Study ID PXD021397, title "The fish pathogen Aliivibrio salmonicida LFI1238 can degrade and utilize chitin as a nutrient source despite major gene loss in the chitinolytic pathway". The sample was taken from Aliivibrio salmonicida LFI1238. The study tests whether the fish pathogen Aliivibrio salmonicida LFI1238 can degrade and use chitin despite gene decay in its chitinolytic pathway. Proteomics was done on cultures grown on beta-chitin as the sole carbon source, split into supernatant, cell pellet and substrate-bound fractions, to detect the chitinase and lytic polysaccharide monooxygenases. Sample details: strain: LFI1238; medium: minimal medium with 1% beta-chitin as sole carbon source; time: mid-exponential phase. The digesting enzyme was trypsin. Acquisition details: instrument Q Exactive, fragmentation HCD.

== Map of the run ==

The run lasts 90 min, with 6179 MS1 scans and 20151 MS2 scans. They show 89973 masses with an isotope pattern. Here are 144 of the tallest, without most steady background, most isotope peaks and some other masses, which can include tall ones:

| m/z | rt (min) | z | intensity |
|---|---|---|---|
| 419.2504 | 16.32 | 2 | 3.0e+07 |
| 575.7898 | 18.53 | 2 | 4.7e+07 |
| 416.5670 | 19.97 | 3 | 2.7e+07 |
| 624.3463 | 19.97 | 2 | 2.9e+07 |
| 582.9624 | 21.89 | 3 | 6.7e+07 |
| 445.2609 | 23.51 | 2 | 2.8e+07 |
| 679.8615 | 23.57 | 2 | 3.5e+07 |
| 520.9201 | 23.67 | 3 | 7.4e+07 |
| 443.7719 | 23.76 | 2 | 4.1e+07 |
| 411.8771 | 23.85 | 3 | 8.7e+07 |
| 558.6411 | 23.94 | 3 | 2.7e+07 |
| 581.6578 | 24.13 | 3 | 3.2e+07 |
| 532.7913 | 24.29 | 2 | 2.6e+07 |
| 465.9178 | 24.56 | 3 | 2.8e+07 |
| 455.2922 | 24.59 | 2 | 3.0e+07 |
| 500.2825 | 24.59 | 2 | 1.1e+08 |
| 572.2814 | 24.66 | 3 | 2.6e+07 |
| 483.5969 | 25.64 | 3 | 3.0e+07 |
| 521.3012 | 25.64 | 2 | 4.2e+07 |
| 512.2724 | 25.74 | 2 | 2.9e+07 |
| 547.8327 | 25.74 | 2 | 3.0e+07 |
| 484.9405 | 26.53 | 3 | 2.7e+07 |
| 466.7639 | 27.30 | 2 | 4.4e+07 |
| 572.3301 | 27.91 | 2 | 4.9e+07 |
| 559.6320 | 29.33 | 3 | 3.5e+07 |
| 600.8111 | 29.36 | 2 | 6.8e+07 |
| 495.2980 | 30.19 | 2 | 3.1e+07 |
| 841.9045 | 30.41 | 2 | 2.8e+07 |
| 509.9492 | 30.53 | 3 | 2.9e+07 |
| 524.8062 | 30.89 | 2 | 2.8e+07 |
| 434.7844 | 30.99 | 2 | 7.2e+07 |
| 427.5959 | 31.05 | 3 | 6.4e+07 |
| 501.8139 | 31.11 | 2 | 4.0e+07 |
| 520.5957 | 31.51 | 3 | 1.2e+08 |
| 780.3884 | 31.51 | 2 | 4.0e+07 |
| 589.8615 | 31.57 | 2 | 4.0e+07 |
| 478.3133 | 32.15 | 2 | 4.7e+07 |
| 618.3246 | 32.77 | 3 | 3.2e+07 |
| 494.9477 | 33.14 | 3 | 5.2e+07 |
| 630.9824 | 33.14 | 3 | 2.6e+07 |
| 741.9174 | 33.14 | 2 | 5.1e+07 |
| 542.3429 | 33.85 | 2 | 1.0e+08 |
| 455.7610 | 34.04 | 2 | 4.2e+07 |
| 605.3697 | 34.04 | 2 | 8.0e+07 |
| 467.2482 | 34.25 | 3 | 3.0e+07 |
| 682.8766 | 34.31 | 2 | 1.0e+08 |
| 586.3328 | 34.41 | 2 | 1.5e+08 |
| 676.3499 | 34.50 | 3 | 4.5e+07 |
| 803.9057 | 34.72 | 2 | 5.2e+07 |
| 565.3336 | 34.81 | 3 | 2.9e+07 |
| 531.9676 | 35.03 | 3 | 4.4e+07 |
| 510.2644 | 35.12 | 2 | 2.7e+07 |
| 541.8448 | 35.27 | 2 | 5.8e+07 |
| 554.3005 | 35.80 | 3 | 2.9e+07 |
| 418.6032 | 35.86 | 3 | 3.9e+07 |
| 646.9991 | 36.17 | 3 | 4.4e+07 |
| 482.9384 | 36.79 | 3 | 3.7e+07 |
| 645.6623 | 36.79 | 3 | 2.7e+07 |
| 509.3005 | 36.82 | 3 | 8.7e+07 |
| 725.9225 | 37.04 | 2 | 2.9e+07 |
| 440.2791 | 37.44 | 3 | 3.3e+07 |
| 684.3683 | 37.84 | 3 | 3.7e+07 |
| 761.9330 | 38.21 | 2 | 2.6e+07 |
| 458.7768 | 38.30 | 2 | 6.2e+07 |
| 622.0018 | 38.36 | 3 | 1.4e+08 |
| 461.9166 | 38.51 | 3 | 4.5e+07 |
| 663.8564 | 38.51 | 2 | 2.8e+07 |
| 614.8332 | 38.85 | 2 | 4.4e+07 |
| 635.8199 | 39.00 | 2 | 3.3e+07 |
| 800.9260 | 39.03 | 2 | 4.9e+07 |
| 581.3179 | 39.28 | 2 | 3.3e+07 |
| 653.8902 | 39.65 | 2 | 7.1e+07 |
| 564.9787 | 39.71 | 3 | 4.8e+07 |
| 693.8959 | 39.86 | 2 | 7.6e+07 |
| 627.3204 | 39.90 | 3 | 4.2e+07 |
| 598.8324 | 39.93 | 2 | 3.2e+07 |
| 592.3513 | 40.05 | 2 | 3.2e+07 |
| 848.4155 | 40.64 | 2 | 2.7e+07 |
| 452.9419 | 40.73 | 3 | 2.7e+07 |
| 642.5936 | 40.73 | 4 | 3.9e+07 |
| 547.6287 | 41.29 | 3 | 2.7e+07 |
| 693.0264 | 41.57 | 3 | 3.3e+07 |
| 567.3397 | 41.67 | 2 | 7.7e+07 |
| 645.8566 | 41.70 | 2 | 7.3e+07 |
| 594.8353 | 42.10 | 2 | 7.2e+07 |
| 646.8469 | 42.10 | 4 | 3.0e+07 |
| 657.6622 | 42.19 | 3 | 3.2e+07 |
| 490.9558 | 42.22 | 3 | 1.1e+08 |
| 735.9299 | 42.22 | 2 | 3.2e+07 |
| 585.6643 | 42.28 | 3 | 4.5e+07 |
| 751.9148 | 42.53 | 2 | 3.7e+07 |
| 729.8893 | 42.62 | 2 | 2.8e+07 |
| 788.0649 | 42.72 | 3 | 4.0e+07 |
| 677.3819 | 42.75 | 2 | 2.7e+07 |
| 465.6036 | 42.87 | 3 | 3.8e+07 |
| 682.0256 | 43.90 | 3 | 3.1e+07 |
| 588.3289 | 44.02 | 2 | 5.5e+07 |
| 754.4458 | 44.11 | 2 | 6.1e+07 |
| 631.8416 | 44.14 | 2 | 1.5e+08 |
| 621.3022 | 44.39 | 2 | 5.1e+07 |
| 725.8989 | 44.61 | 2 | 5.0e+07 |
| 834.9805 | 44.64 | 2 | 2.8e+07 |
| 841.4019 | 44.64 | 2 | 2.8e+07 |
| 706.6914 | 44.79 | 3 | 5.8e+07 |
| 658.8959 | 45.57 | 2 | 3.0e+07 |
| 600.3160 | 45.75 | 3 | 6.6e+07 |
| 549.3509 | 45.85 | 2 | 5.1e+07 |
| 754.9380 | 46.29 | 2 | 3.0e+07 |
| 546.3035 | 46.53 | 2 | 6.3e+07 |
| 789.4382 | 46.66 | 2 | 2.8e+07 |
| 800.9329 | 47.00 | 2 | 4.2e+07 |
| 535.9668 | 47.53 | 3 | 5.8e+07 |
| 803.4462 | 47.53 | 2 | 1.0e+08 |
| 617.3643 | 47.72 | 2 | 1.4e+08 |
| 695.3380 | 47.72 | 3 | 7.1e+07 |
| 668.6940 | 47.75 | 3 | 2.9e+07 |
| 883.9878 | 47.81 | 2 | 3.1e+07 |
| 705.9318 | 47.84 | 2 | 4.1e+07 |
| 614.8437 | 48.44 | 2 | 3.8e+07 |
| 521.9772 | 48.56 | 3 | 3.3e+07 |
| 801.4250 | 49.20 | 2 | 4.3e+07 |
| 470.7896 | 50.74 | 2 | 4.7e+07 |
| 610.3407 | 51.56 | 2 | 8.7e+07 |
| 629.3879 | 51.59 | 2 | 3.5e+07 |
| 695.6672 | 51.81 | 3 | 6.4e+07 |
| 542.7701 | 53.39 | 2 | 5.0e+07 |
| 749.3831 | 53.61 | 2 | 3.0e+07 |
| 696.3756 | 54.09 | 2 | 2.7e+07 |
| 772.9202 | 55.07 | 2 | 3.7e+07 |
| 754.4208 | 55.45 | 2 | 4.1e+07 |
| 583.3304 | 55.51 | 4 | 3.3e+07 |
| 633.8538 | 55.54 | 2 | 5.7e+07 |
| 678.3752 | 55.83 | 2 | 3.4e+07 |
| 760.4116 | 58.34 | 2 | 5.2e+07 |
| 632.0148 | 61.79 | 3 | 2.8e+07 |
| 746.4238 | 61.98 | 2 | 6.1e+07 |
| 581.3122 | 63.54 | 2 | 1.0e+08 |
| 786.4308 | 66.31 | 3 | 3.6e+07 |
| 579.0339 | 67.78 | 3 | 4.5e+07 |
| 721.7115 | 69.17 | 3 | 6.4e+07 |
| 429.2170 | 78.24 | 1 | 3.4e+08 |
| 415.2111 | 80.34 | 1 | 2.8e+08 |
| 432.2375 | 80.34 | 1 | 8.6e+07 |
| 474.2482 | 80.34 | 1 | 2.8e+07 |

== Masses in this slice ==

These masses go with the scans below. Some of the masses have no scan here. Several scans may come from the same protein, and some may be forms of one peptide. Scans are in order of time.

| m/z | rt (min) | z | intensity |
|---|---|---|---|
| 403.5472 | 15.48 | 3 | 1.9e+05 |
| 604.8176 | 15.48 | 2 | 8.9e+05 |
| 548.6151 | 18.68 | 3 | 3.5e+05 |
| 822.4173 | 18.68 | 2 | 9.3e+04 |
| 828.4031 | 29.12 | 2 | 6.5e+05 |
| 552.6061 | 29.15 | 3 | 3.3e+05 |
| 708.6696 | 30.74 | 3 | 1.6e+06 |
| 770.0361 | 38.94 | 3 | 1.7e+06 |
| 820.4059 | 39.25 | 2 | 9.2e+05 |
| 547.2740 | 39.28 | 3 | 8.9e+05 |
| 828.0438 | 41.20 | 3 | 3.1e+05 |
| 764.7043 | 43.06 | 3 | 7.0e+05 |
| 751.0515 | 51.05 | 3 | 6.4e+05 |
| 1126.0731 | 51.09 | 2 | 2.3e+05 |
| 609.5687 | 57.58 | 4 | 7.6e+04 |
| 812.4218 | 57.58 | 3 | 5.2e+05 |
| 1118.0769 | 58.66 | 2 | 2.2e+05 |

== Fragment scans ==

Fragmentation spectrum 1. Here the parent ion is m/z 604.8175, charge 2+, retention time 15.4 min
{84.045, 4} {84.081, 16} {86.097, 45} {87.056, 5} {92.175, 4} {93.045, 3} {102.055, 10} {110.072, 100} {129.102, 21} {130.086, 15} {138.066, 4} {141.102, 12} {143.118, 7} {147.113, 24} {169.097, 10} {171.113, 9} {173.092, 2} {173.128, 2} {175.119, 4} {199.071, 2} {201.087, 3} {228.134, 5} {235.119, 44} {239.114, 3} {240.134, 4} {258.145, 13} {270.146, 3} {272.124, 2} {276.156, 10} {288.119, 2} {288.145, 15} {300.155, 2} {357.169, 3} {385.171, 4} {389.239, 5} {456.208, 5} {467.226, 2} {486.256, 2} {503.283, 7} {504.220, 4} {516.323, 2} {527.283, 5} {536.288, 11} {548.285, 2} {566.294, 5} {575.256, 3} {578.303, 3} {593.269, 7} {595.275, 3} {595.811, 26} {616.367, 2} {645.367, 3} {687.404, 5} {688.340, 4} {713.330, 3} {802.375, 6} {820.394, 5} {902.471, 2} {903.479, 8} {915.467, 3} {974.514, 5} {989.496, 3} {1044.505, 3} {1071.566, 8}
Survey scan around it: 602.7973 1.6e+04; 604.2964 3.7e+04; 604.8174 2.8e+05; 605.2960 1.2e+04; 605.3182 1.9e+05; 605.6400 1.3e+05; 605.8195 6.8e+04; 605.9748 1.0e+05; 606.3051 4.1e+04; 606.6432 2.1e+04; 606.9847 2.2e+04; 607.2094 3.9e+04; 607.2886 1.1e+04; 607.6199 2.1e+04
Candidate sequences: {"HPATDAINLEK": "99%"}
Annotation:
84.045 imm E-H2O
84.081 imm K-NH3
86.097 imm L/I
87.056 imm N
102.055 imm E
110.072 imm H
129.102 y(1)-H2O
130.086 y(1)-NH3
141.102 PA-CO internal
147.113 y(1)
169.097 PA internal
173.092 AT internal
228.134 IN internal
235.119 b(2)
258.145 y(2)-H2O
270.146 PAT internal
276.156 y(2)
288.119 ATD internal
288.145 b(3)-H2O
300.155 DAI internal
385.171 PATD internal
389.239 y(3)
456.208 PATDA internal
486.256 y(4)-NH3
503.283 y(4)
504.220 b(5)-H2O
527.283 y(10)-H2O++
536.288 y(10)++
575.256 b(6)-H2O
593.269 b(6)
595.811 p-H2O++
616.367 y(5)
687.404 y(6)
688.340 b(7)-H2O
820.394 b(8)
903.479 y(8)
915.467 b(9)-H2O
974.514 y(9)
1044.505 b(10)-H2O
1071.566 y(10)

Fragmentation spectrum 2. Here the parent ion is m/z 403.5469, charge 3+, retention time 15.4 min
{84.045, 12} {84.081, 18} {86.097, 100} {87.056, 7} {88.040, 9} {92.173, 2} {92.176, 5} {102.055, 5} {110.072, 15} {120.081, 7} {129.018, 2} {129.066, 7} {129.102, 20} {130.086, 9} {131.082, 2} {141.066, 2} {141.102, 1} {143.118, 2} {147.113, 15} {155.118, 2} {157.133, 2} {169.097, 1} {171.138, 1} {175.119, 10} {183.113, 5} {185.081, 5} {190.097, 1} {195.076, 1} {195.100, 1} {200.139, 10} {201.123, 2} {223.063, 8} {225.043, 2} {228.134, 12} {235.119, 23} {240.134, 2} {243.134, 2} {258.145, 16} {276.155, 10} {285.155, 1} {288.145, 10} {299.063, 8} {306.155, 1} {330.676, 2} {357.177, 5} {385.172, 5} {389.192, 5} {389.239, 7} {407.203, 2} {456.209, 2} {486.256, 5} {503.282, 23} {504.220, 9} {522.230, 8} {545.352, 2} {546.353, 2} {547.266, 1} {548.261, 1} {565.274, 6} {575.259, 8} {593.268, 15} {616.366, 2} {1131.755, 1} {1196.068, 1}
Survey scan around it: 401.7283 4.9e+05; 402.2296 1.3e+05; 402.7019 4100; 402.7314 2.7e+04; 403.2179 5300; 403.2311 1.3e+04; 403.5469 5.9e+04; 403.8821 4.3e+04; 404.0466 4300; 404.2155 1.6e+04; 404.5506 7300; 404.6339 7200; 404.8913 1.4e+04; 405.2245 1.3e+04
Same neutral mass as scan 1, at another charge and at about the same time. Shared peaks include scan 1's b(2), b(6), y(1), y(2), y(3), y(4) and y(5).
Candidate sequences: {"HPATDAINLEK": "99%"}
Annotation:
84.045 imm E-H2O
84.081 imm K-NH3
86.097 imm L/I
87.056 imm N
88.040 imm D
102.055 imm E
110.072 imm H
129.102 y(1)-H2O
130.086 y(1)-NH3
141.102 PA-CO internal
147.113 y(1)
169.097 PA internal
195.100 b(4)-H2O++
200.139 IN-CO internal
228.134 IN internal
235.119 b(2)
243.134 LE internal
258.145 y(2)-H2O
276.155 y(2)
288.145 b(3)-H2O
306.155 b(3)
357.177 NLE internal
385.172 PATD internal
389.192 b(4)-H2O
389.239 y(3)
407.203 b(4)
456.209 PATDA internal
486.256 y(4)-NH3
503.282 y(4)
504.220 b(5)-H2O
522.230 b(5)
565.274 a(6)
575.259 b(6)-H2O
593.268 b(6)
616.366 y(5)

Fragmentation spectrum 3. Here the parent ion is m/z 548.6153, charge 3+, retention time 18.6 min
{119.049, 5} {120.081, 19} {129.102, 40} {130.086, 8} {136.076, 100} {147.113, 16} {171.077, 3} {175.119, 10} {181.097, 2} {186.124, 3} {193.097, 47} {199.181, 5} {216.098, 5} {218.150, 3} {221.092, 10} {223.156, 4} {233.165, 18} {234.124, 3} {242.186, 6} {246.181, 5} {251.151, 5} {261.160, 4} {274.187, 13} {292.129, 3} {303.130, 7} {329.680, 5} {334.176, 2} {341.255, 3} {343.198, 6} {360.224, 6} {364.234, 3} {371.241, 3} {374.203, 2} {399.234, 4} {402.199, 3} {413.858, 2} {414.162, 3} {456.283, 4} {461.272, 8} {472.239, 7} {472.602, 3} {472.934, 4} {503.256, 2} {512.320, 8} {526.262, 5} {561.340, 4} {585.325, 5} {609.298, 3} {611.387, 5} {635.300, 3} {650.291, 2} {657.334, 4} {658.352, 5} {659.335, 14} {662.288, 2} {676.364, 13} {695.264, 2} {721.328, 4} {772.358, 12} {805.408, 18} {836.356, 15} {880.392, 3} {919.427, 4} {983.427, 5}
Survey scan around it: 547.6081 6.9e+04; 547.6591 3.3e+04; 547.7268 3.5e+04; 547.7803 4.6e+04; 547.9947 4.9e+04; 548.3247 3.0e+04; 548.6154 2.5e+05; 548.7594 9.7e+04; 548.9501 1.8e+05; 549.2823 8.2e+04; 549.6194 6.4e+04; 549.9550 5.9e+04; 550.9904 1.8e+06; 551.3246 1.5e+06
Candidate sequences: {"GYIKVDEYQSTNVK": "99%"}
Annotation:
129.102 y(1)-H2O
130.086 y(1)-NH3
136.076 imm Y
147.113 y(1)
193.097 a(2)
216.098 QS internal
221.092 b(2)
242.186 IK internal
246.181 y(2)
292.129 YQ internal
303.130 STN internal
329.680 b(6)-H2O++
334.176 b(3)
341.255 IKV internal
343.198 y(3)-NH3
360.224 y(3)
402.199 STNV internal
456.283 IKVD internal
461.272 y(4)
472.239 KVDE internal
561.340 b(5)
658.352 b(6)-H2O
659.335 b(6)-NH3
676.364 b(6)
805.408 b(7)

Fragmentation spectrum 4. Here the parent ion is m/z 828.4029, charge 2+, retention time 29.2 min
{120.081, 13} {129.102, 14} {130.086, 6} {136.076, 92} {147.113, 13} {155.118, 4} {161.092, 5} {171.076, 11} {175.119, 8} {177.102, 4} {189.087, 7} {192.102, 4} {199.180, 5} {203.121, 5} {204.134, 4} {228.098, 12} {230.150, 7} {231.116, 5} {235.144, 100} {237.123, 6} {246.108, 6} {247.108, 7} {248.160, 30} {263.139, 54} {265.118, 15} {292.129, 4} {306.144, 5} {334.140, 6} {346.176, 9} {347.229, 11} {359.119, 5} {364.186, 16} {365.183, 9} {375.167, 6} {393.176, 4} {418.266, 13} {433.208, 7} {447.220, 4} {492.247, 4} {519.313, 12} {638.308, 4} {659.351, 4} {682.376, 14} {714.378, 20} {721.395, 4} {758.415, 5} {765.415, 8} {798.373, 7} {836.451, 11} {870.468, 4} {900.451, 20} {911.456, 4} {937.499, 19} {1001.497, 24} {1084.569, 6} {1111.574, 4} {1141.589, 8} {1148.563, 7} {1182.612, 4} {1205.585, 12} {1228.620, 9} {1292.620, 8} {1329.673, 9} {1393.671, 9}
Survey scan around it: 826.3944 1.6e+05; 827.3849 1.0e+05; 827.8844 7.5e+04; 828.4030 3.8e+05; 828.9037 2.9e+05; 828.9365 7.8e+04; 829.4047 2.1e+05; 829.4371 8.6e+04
Candidate sequences: {"VYTSGFTAM(ox)YTAVTK": "99%"}
Annotation:
120.081 imm F
129.102 y(1)-H2O
130.086 y(1)-NH3
136.076 imm Y
147.113 y(1)
161.092 TS-CO internal
171.076 TS-H2O internal
189.087 TS internal
228.098 TSG-H2O internal
230.150 y(2)-H2O
235.144 a(2)
237.123 YT-CO internal
246.108 TSG internal
247.108 YT-H2O internal
248.160 y(2)
263.139 b(2)
265.118 YT internal
292.129 SGF internal
306.144 GFT internal
346.176 b(3)-H2O
347.229 y(3)
364.186 b(3)
393.176 TSGF internal
418.266 y(4)
433.208 b(4)-H2O
492.247 y(9)-H2O++
519.313 y(5)
682.376 y(6)
765.415 y(7)-CH4SO
836.451 y(8)-CH4SO
900.451 y(8)
937.499 y(9)-CH4SO
1001.497 y(9)
1084.569 y(10)-CH4SO
1141.589 y(11)-CH4SO
1148.563 y(10)
1205.585 y(11)
1228.620 y(12)-CH4SO
1292.620 y(12)
1329.673 y(13)-CH4SO
1393.671 y(13)

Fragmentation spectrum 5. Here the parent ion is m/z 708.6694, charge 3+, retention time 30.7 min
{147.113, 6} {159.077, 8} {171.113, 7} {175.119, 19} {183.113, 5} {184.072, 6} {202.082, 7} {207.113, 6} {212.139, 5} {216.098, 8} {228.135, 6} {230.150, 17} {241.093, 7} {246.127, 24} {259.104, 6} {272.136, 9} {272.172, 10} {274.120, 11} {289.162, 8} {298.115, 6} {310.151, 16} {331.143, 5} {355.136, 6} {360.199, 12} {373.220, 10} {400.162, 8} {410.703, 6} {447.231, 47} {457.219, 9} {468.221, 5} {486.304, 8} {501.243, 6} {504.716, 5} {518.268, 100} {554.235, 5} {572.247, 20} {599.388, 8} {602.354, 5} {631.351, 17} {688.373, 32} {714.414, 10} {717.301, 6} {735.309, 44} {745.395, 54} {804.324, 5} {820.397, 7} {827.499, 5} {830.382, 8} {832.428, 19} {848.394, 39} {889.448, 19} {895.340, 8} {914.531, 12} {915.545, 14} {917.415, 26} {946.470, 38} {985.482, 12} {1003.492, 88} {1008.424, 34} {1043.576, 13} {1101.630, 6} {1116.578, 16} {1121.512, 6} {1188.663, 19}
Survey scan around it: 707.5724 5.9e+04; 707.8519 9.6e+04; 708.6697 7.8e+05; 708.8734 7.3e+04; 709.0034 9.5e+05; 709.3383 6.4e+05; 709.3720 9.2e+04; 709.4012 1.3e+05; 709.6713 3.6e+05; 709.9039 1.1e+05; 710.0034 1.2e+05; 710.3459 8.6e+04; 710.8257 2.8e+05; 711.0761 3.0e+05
Candidate sequences: {"ATHFDYIC(cam)IGGGSGGIASANR": "99%"}
Annotation:
159.077 AS internal
171.113 IG internal
175.119 y(1)
184.072 GGS-H2O internal
202.082 GGS internal
228.135 IGG internal
246.127 IC(cam)-CO internal
259.104 GGGS internal
272.136 y(2)-NH3
274.120 IC(cam) internal
289.162 y(2)
310.151 b(3)
331.143 C(cam)IG internal
360.199 y(3)
400.162 HFD internal
447.231 y(4)
457.219 b(4)
501.243 y(5)-NH3
504.716 b(8)++
518.268 y(5)
554.235 b(5)-H2O
572.247 b(5)
631.351 y(6)
688.373 y(7)
717.301 b(6)-H2O
735.309 b(6)
745.395 y(8)
820.397 a(7)
830.382 b(7)-H2O
832.428 y(9)
848.394 b(7)
889.448 y(10)
946.470 y(11)
985.482 y(12)-H2O
1003.492 y(12)
1008.424 b(8)
1116.578 y(13)
1121.512 b(9)

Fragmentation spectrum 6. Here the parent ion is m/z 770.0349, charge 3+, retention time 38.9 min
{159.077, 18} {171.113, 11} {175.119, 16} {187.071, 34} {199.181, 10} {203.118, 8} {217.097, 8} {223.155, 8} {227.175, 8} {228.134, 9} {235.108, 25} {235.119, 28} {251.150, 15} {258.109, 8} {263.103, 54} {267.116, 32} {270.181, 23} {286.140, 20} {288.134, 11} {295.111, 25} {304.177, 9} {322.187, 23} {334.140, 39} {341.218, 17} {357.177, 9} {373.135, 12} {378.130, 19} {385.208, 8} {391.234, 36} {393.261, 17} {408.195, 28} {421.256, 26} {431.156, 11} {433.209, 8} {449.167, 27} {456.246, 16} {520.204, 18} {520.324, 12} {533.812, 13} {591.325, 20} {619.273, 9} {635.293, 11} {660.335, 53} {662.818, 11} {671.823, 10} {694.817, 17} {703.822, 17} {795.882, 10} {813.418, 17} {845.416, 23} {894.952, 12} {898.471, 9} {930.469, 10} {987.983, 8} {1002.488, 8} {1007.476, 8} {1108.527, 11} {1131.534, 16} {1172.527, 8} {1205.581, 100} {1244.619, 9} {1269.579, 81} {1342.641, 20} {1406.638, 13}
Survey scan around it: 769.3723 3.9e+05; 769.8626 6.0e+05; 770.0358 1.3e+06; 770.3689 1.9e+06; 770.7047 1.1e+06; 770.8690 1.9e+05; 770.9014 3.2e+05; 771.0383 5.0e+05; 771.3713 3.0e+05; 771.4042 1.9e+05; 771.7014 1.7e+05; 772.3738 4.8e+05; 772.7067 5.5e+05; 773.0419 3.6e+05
Candidate sequences: {"ADFDAVVAIHPTGSEEFVTM(ox)R": "99%"}
Annotation:
159.077 a(2)
175.119 y(1)
187.071 b(2)
270.181 AVV internal
286.140 DAV internal
322.187 AIH internal
334.140 b(3)
341.218 AVVA internal
378.130 DFD internal
385.208 DAVV internal
421.256 VAIH internal
431.156 b(4)-H2O
433.209 FDAV internal
449.167 b(4)
520.204 b(5)
619.273 b(6)
635.293 y(11)++
671.823 y(12)-CH4SO++
694.817 y(12)-H2O++
703.822 y(12)++
795.882 y(14)++
813.418 y(15)-CH4SO++
845.416 y(15)++
894.952 y(16)++
898.471 y(17)-CH4SO++
930.469 y(17)++
987.983 y(18)++
1007.476 y(9)-CH4SO
1108.527 y(10)-CH4SO
1172.527 y(10)
1205.581 y(11)-CH4SO
1269.579 y(11)
1342.641 y(12)-CH4SO
1406.638 y(12)

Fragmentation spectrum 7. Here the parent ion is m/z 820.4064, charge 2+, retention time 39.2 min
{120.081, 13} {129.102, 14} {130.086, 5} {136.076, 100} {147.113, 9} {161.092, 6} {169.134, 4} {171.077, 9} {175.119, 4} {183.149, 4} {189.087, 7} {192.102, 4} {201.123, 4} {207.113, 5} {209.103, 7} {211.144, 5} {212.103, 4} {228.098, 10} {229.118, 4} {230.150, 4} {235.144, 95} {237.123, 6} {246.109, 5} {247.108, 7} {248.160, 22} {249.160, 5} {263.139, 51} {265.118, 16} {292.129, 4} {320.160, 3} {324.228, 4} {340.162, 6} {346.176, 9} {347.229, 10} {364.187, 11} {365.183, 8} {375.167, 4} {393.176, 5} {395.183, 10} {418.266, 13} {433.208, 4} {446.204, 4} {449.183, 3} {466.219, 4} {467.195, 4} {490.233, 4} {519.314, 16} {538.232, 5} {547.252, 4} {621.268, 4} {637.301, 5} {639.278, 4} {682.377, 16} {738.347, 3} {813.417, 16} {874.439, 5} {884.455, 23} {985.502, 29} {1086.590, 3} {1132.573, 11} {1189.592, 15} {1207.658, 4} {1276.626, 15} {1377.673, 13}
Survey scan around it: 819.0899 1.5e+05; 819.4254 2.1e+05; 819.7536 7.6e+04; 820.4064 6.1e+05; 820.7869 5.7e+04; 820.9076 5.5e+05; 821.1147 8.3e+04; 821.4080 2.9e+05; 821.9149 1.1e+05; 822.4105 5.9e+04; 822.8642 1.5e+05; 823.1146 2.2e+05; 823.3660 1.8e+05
Compared with scan 4, this peptide measures about 15.99 Da lighter. The peaks in common include that scan's b(2), b(3), y(1), y(2), y(3), y(4), y(5) and y(6). Moved by the same mass: that scan's y(8) to 884.455, y(9) to 985.502, y(10) to 1132.573, y(11) to 1189.592, y(12) to 1276.626.
Candidate sequences: {"VYTSGFTAMYTAVTK": "99%"}
Annotation:
120.081 imm F
129.102 y(1)-H2O
130.086 y(1)-NH3
136.076 imm Y
147.113 y(1)
161.092 TS-CO internal
171.077 TS-H2O internal
189.087 TS internal
201.123 VT internal
228.098 TSG-H2O internal
230.150 y(2)-H2O
235.144 a(2)
237.123 YT-CO internal
246.109 TSG internal
247.108 YT-H2O internal
248.160 y(2)
263.139 b(2)
265.118 YT internal
292.129 SGF internal
320.160 FTA internal
346.176 b(3)-H2O
347.229 y(3)
364.187 b(3)
393.176 TSGF internal
418.266 y(4)
433.208 b(4)-H2O
467.195 TAMY internal
490.233 b(5)-H2O
519.314 y(5)
637.301 b(6)-H2O
682.377 y(6)
738.347 b(7)-H2O
813.417 y(7)
884.455 y(8)
985.502 y(9)
1132.573 y(10)
1189.592 y(11)
1276.626 y(12)
1377.673 y(13)

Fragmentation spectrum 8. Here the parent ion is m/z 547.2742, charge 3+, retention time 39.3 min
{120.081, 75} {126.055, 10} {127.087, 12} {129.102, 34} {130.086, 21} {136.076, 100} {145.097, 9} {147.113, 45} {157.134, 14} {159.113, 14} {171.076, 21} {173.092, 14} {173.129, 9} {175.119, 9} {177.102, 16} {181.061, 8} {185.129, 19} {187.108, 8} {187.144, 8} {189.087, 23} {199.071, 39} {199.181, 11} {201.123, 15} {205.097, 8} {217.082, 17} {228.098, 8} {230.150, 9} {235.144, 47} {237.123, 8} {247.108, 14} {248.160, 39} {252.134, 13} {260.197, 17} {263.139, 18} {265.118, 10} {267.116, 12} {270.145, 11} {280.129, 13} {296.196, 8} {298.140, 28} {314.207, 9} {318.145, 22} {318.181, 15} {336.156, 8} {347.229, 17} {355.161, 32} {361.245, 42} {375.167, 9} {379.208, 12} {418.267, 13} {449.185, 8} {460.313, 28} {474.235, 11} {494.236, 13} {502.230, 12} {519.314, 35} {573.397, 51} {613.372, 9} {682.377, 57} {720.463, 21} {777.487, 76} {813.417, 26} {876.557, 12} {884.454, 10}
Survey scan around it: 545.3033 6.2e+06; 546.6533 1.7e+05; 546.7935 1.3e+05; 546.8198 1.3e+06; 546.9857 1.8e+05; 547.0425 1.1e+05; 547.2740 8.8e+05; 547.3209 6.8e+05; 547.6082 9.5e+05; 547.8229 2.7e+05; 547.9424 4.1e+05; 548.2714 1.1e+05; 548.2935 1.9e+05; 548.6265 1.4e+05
The same neutral mass as scan 7, at another charge and at about the same time. Recurring here: scan 7's y(1), y(2), y(3), y(4), y(5), y(6), y(7) and y(8).
Candidate sequences: {"VYTSGFTAMYTAVTK": "99%"}
Annotation:
120.081 imm F
129.102 y(1)-H2O
130.086 y(1)-NH3
136.076 imm Y
147.113 y(1)
201.123 y(4)-NH3++
230.150 y(2)-H2O
235.144 a(2)
248.160 y(2)
263.139 b(2)
318.145 YTA-H2O internal
336.156 YTA internal
347.229 y(3)
418.267 y(4)
519.314 y(5)
682.377 y(6)
813.417 y(7)
884.454 y(8)
Probable second peptide in the scan: ESVGFLVTIK, 2+, precursor 546.82. Ions: b(2) 217.082, y(2) 260.197, y(3) 361.245, y(4) 460.313, y(5) 573.397, y(6) 720.463, y(7) 777.487, y(8) 876.557

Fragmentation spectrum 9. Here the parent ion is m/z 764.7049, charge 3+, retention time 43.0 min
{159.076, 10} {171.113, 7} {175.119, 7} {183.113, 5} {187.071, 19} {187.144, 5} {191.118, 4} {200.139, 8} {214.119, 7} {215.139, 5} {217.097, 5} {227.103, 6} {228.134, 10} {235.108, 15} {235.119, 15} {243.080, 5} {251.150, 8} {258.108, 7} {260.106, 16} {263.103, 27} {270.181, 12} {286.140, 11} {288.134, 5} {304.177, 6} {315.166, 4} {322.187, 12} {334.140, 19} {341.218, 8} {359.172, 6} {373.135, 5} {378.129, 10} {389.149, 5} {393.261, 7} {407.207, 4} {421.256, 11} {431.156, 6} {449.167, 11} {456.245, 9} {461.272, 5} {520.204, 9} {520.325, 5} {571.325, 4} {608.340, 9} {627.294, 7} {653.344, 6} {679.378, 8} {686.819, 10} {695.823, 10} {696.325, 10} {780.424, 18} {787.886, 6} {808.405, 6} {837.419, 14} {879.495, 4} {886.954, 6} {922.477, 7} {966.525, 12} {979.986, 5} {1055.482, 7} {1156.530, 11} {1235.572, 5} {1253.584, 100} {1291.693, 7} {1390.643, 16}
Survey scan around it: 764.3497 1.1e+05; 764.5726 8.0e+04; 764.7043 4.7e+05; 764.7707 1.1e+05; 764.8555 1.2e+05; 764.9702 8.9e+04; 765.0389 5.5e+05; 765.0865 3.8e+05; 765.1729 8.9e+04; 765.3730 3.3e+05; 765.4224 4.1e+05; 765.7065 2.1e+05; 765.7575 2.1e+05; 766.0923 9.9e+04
Compared with scan 6, the neutral mass is about 15.99 Da lighter. The peaks in common include scan 6's b(2), b(3), b(4), b(5) and y(1). Moved by the same mass, divided by the ion's charge: scan 6's y(10) to 1156.530, y(11) to 1253.584, y(11)++ to 627.294, y(12) to 1390.643, y(12)++ to 695.823.
Candidate sequences: {"ADFDAVVAIHPTGSEEFVTMR": "99%"}
Annotation:
159.076 a(2)
171.113 AV internal
175.119 y(1)
187.071 b(2)
235.108 DF-CO internal
235.119 HP internal
251.150 IH internal
263.103 DF internal
270.181 AVV internal
286.140 DAV internal
322.187 AIH internal
334.140 b(3)
341.218 AVVA internal
378.129 DFD internal
407.207 y(3)
421.256 VAIH internal
431.156 b(4)-H2O
449.167 b(4)
520.204 b(5)
627.294 y(11)++
653.344 y(5)
686.819 y(12)-H2O++
695.823 y(12)++
696.325 y(12)++ isotope
787.886 y(14)++
837.419 y(15)++
886.954 y(16)++
922.477 y(17)++
979.986 y(18)++
1055.482 y(9)
1156.530 y(10)
1235.572 y(11)-H2O
1253.584 y(11)
1390.643 y(12)
Probable second peptide in the scan: VGAFTLVAKDPEVSVTAFSQVK, 3+, precursor 765.09. Ions: b(3) 228.134, y(4) 461.272, y(5) 608.340, y(6) 679.378, y(7) 780.424, y(8) 879.495, y(9) 966.525, y(12) 1291.693

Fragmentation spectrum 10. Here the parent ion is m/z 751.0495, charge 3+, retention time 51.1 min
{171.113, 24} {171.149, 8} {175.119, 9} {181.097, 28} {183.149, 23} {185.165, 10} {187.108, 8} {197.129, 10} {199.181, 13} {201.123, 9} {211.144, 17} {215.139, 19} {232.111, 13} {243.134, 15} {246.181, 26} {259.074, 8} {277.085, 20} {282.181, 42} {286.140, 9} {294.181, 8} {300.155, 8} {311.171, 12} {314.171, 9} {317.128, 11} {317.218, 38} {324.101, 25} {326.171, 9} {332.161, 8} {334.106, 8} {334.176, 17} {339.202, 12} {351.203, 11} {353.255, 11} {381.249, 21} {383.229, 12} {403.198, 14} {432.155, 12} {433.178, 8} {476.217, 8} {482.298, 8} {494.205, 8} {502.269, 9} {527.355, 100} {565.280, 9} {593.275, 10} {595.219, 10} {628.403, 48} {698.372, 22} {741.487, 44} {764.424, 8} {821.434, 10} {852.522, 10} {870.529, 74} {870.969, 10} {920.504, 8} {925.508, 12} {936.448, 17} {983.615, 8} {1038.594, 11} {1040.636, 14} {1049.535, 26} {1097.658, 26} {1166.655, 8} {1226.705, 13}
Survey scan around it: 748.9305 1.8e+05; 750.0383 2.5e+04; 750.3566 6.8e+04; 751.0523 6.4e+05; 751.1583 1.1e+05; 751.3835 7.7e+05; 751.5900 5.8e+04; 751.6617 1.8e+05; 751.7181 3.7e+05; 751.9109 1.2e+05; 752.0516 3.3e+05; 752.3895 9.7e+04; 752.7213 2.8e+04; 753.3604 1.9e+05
Candidate sequences: {"GIYC(cam)VGDIM(ox)EGGIELTPIAVK": "99%"}
Annotation:
171.113 b(2)
183.149 PI-CO internal
197.129 LT-H2O internal
211.144 PI internal
215.139 LT internal
243.134 IE internal
246.181 y(2)
259.074 M(ox)E-H2O internal
277.085 M(ox)E internal
282.181 PIA internal
286.140 GDI internal
300.155 GIE internal
317.128 C(cam)VG internal
317.218 y(3)
324.101 YC(cam) internal
334.106 M(ox)EG internal
334.176 b(3)
381.249 PIAV internal
383.229 TPIA internal
432.155 C(cam)VGD internal
433.178 GDIM(ox) internal
494.205 b(4)
527.355 y(5)
565.280 a(5)
593.275 b(5)
628.403 y(6)
741.487 y(7)
852.522 y(8)-H2O
870.529 y(8)
983.615 y(9)
1040.636 y(10)
1097.658 y(11)
1226.705 y(12)

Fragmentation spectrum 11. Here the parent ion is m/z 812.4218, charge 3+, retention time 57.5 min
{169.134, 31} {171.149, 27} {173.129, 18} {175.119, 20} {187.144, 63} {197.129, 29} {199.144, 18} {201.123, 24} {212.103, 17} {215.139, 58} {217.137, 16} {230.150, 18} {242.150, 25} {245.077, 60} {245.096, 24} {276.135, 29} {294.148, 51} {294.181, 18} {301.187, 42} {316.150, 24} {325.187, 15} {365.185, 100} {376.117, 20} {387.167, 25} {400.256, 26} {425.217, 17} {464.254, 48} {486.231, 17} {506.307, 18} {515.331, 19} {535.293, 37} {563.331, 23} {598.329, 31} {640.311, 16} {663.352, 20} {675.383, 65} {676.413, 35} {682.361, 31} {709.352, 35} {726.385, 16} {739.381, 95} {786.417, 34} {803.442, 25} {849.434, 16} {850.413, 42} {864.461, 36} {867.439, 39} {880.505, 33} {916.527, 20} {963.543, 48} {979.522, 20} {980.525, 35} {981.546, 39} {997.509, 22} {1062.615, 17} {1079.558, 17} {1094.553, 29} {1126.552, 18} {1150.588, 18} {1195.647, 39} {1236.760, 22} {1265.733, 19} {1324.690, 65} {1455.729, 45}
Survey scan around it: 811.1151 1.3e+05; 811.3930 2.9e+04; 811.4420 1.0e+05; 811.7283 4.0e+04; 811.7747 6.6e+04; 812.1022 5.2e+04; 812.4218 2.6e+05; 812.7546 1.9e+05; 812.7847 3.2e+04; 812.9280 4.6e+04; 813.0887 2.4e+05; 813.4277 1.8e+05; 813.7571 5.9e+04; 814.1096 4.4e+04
Candidate sequences: {"VVGLHGIGFTVDEMIQGFAVAM(ox)K": "99%"}
Annotation:
171.149 a(2)
173.129 TV-CO internal
199.144 b(2)
201.123 TV internal
230.150 y(2)-CH4SO
242.150 IQ internal
245.077 DE internal
276.135 GFA internal
294.148 y(2)
301.187 y(3)-CH4SO
316.150 TVD internal
365.185 y(3)
376.117 DEM internal
400.256 y(4)-CH4SO
464.254 y(4)
506.307 b(5)
535.293 y(5)
563.331 b(6)
598.329 b(12)++
675.383 y(7)-CH4SO
676.413 b(7)
682.361 y(6)
739.381 y(7)
803.442 y(8)-CH4SO
850.413 y(8)-NH3
867.439 y(8)
880.505 b(9)
916.527 y(9)-CH4SO
963.543 b(10)-H2O
980.525 y(9)
981.546 b(10)
1062.615 b(11)-H2O
1195.647 b(12)
1324.690 b(13)
1455.729 b(14)

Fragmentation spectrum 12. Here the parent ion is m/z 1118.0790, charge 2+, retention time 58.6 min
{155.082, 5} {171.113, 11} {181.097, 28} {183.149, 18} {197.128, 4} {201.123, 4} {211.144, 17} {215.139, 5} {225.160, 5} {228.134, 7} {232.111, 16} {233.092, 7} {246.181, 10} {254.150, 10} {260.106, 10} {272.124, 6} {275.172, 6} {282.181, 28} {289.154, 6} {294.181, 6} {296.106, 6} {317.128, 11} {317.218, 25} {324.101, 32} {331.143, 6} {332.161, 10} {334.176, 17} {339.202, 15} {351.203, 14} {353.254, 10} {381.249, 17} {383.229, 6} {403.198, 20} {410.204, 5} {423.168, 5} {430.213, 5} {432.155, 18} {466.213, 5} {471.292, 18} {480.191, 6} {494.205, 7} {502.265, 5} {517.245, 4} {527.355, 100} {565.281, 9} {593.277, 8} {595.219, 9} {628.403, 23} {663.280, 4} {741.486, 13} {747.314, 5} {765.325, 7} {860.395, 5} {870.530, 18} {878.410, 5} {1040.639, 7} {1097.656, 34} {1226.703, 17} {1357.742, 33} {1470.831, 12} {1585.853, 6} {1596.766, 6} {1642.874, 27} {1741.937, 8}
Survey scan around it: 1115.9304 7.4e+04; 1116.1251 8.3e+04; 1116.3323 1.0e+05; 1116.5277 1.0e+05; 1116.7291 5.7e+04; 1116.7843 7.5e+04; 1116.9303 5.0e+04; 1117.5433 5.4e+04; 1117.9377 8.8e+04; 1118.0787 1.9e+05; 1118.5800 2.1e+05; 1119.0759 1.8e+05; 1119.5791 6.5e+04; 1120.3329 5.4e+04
Compared with scan 10, the neutral mass is about 15.98 Da lighter. Recurring here: scan 10's y(3), y(5), y(6), y(7), y(8), y(10), y(11) and y(12).
Candidate sequences: {"GIYC(cam)VGDIMEGGIELTPIAVK": "99%"}
Annotation:
171.113 b(2)
183.149 PI-CO internal
197.128 LT-H2O internal
211.144 PI internal
215.139 LT internal
228.134 GGI internal
232.111 C(cam)V-CO internal
246.181 y(2)
260.106 C(cam)V internal
272.124 VGD internal
282.181 PIA internal
296.106 YC(cam)-CO internal
317.128 C(cam)VG internal
317.218 y(3)
324.101 YC(cam) internal
334.176 b(3)
381.249 PIAV internal
383.229 TPIA internal
423.168 YC(cam)V internal
432.155 C(cam)VGD internal
466.213 a(4)
480.191 YC(cam)VG internal
494.205 b(4)
527.355 y(5)
565.281 a(5)
593.277 b(5)
628.403 y(6)
741.486 y(7)
747.314 b(7)-H2O
765.325 b(7)
860.395 b(8)-H2O
870.530 y(8)
878.410 b(8)
1040.639 y(10)
1097.656 y(11)
1226.703 y(12)
1357.742 y(13)
1470.831 y(14)
1585.853 y(15)
1642.874 y(16)
1741.937 y(17)

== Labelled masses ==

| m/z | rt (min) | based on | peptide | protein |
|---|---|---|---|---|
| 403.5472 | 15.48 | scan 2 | HPATDAINLEK | gor |
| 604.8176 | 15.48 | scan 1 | HPATDAINLEK | gor |
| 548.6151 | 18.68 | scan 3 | GYIKVDEYQSTNVK | gor |
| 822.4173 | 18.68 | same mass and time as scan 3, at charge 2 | GYIKVDEYQSTNVK | gor |
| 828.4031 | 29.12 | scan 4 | VYTSGFTAM(ox)YTAVTK | gor |
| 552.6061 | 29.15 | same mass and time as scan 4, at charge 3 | VYTSGFTAM(ox)YTAVTK | gor |
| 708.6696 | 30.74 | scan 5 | ATHFDYIC(cam)IGGGSGGIASANR | gor |
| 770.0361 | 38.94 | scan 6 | ADFDAVVAIHPTGSEEFVTM(ox)R | gor |
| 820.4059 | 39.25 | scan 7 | VYTSGFTAMYTAVTK | gor |
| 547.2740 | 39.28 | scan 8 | VYTSGFTAMYTAVTK | gor |
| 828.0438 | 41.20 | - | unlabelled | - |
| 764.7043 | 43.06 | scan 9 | ADFDAVVAIHPTGSEEFVTMR | gor |
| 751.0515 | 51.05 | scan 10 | GIYC(cam)VGDIM(ox)EGGIELTPIAVK | gor |
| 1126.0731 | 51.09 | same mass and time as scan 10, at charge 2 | GIYC(cam)VGDIM(ox)EGGIELTPIAVK | gor |
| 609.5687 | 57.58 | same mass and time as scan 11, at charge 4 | VVGLHGIGFTVDEMIQGFAVAM(ox)K | gor |
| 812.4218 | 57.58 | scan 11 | VVGLHGIGFTVDEMIQGFAVAM(ox)K | gor |
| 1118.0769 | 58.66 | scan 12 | GIYC(cam)VGDIMEGGIELTPIAVK | gor |

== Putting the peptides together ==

- Scans 1, 2, 3, 4, 5, 6, 7, 8, 9, 10, 11 and 12: 7 peptides of Glutathione reductase (gor, B6EP79). These scans cover residues 2-22, 264-274, 283-317, 371-385, 403-425 and 431-451 of its 451 residues.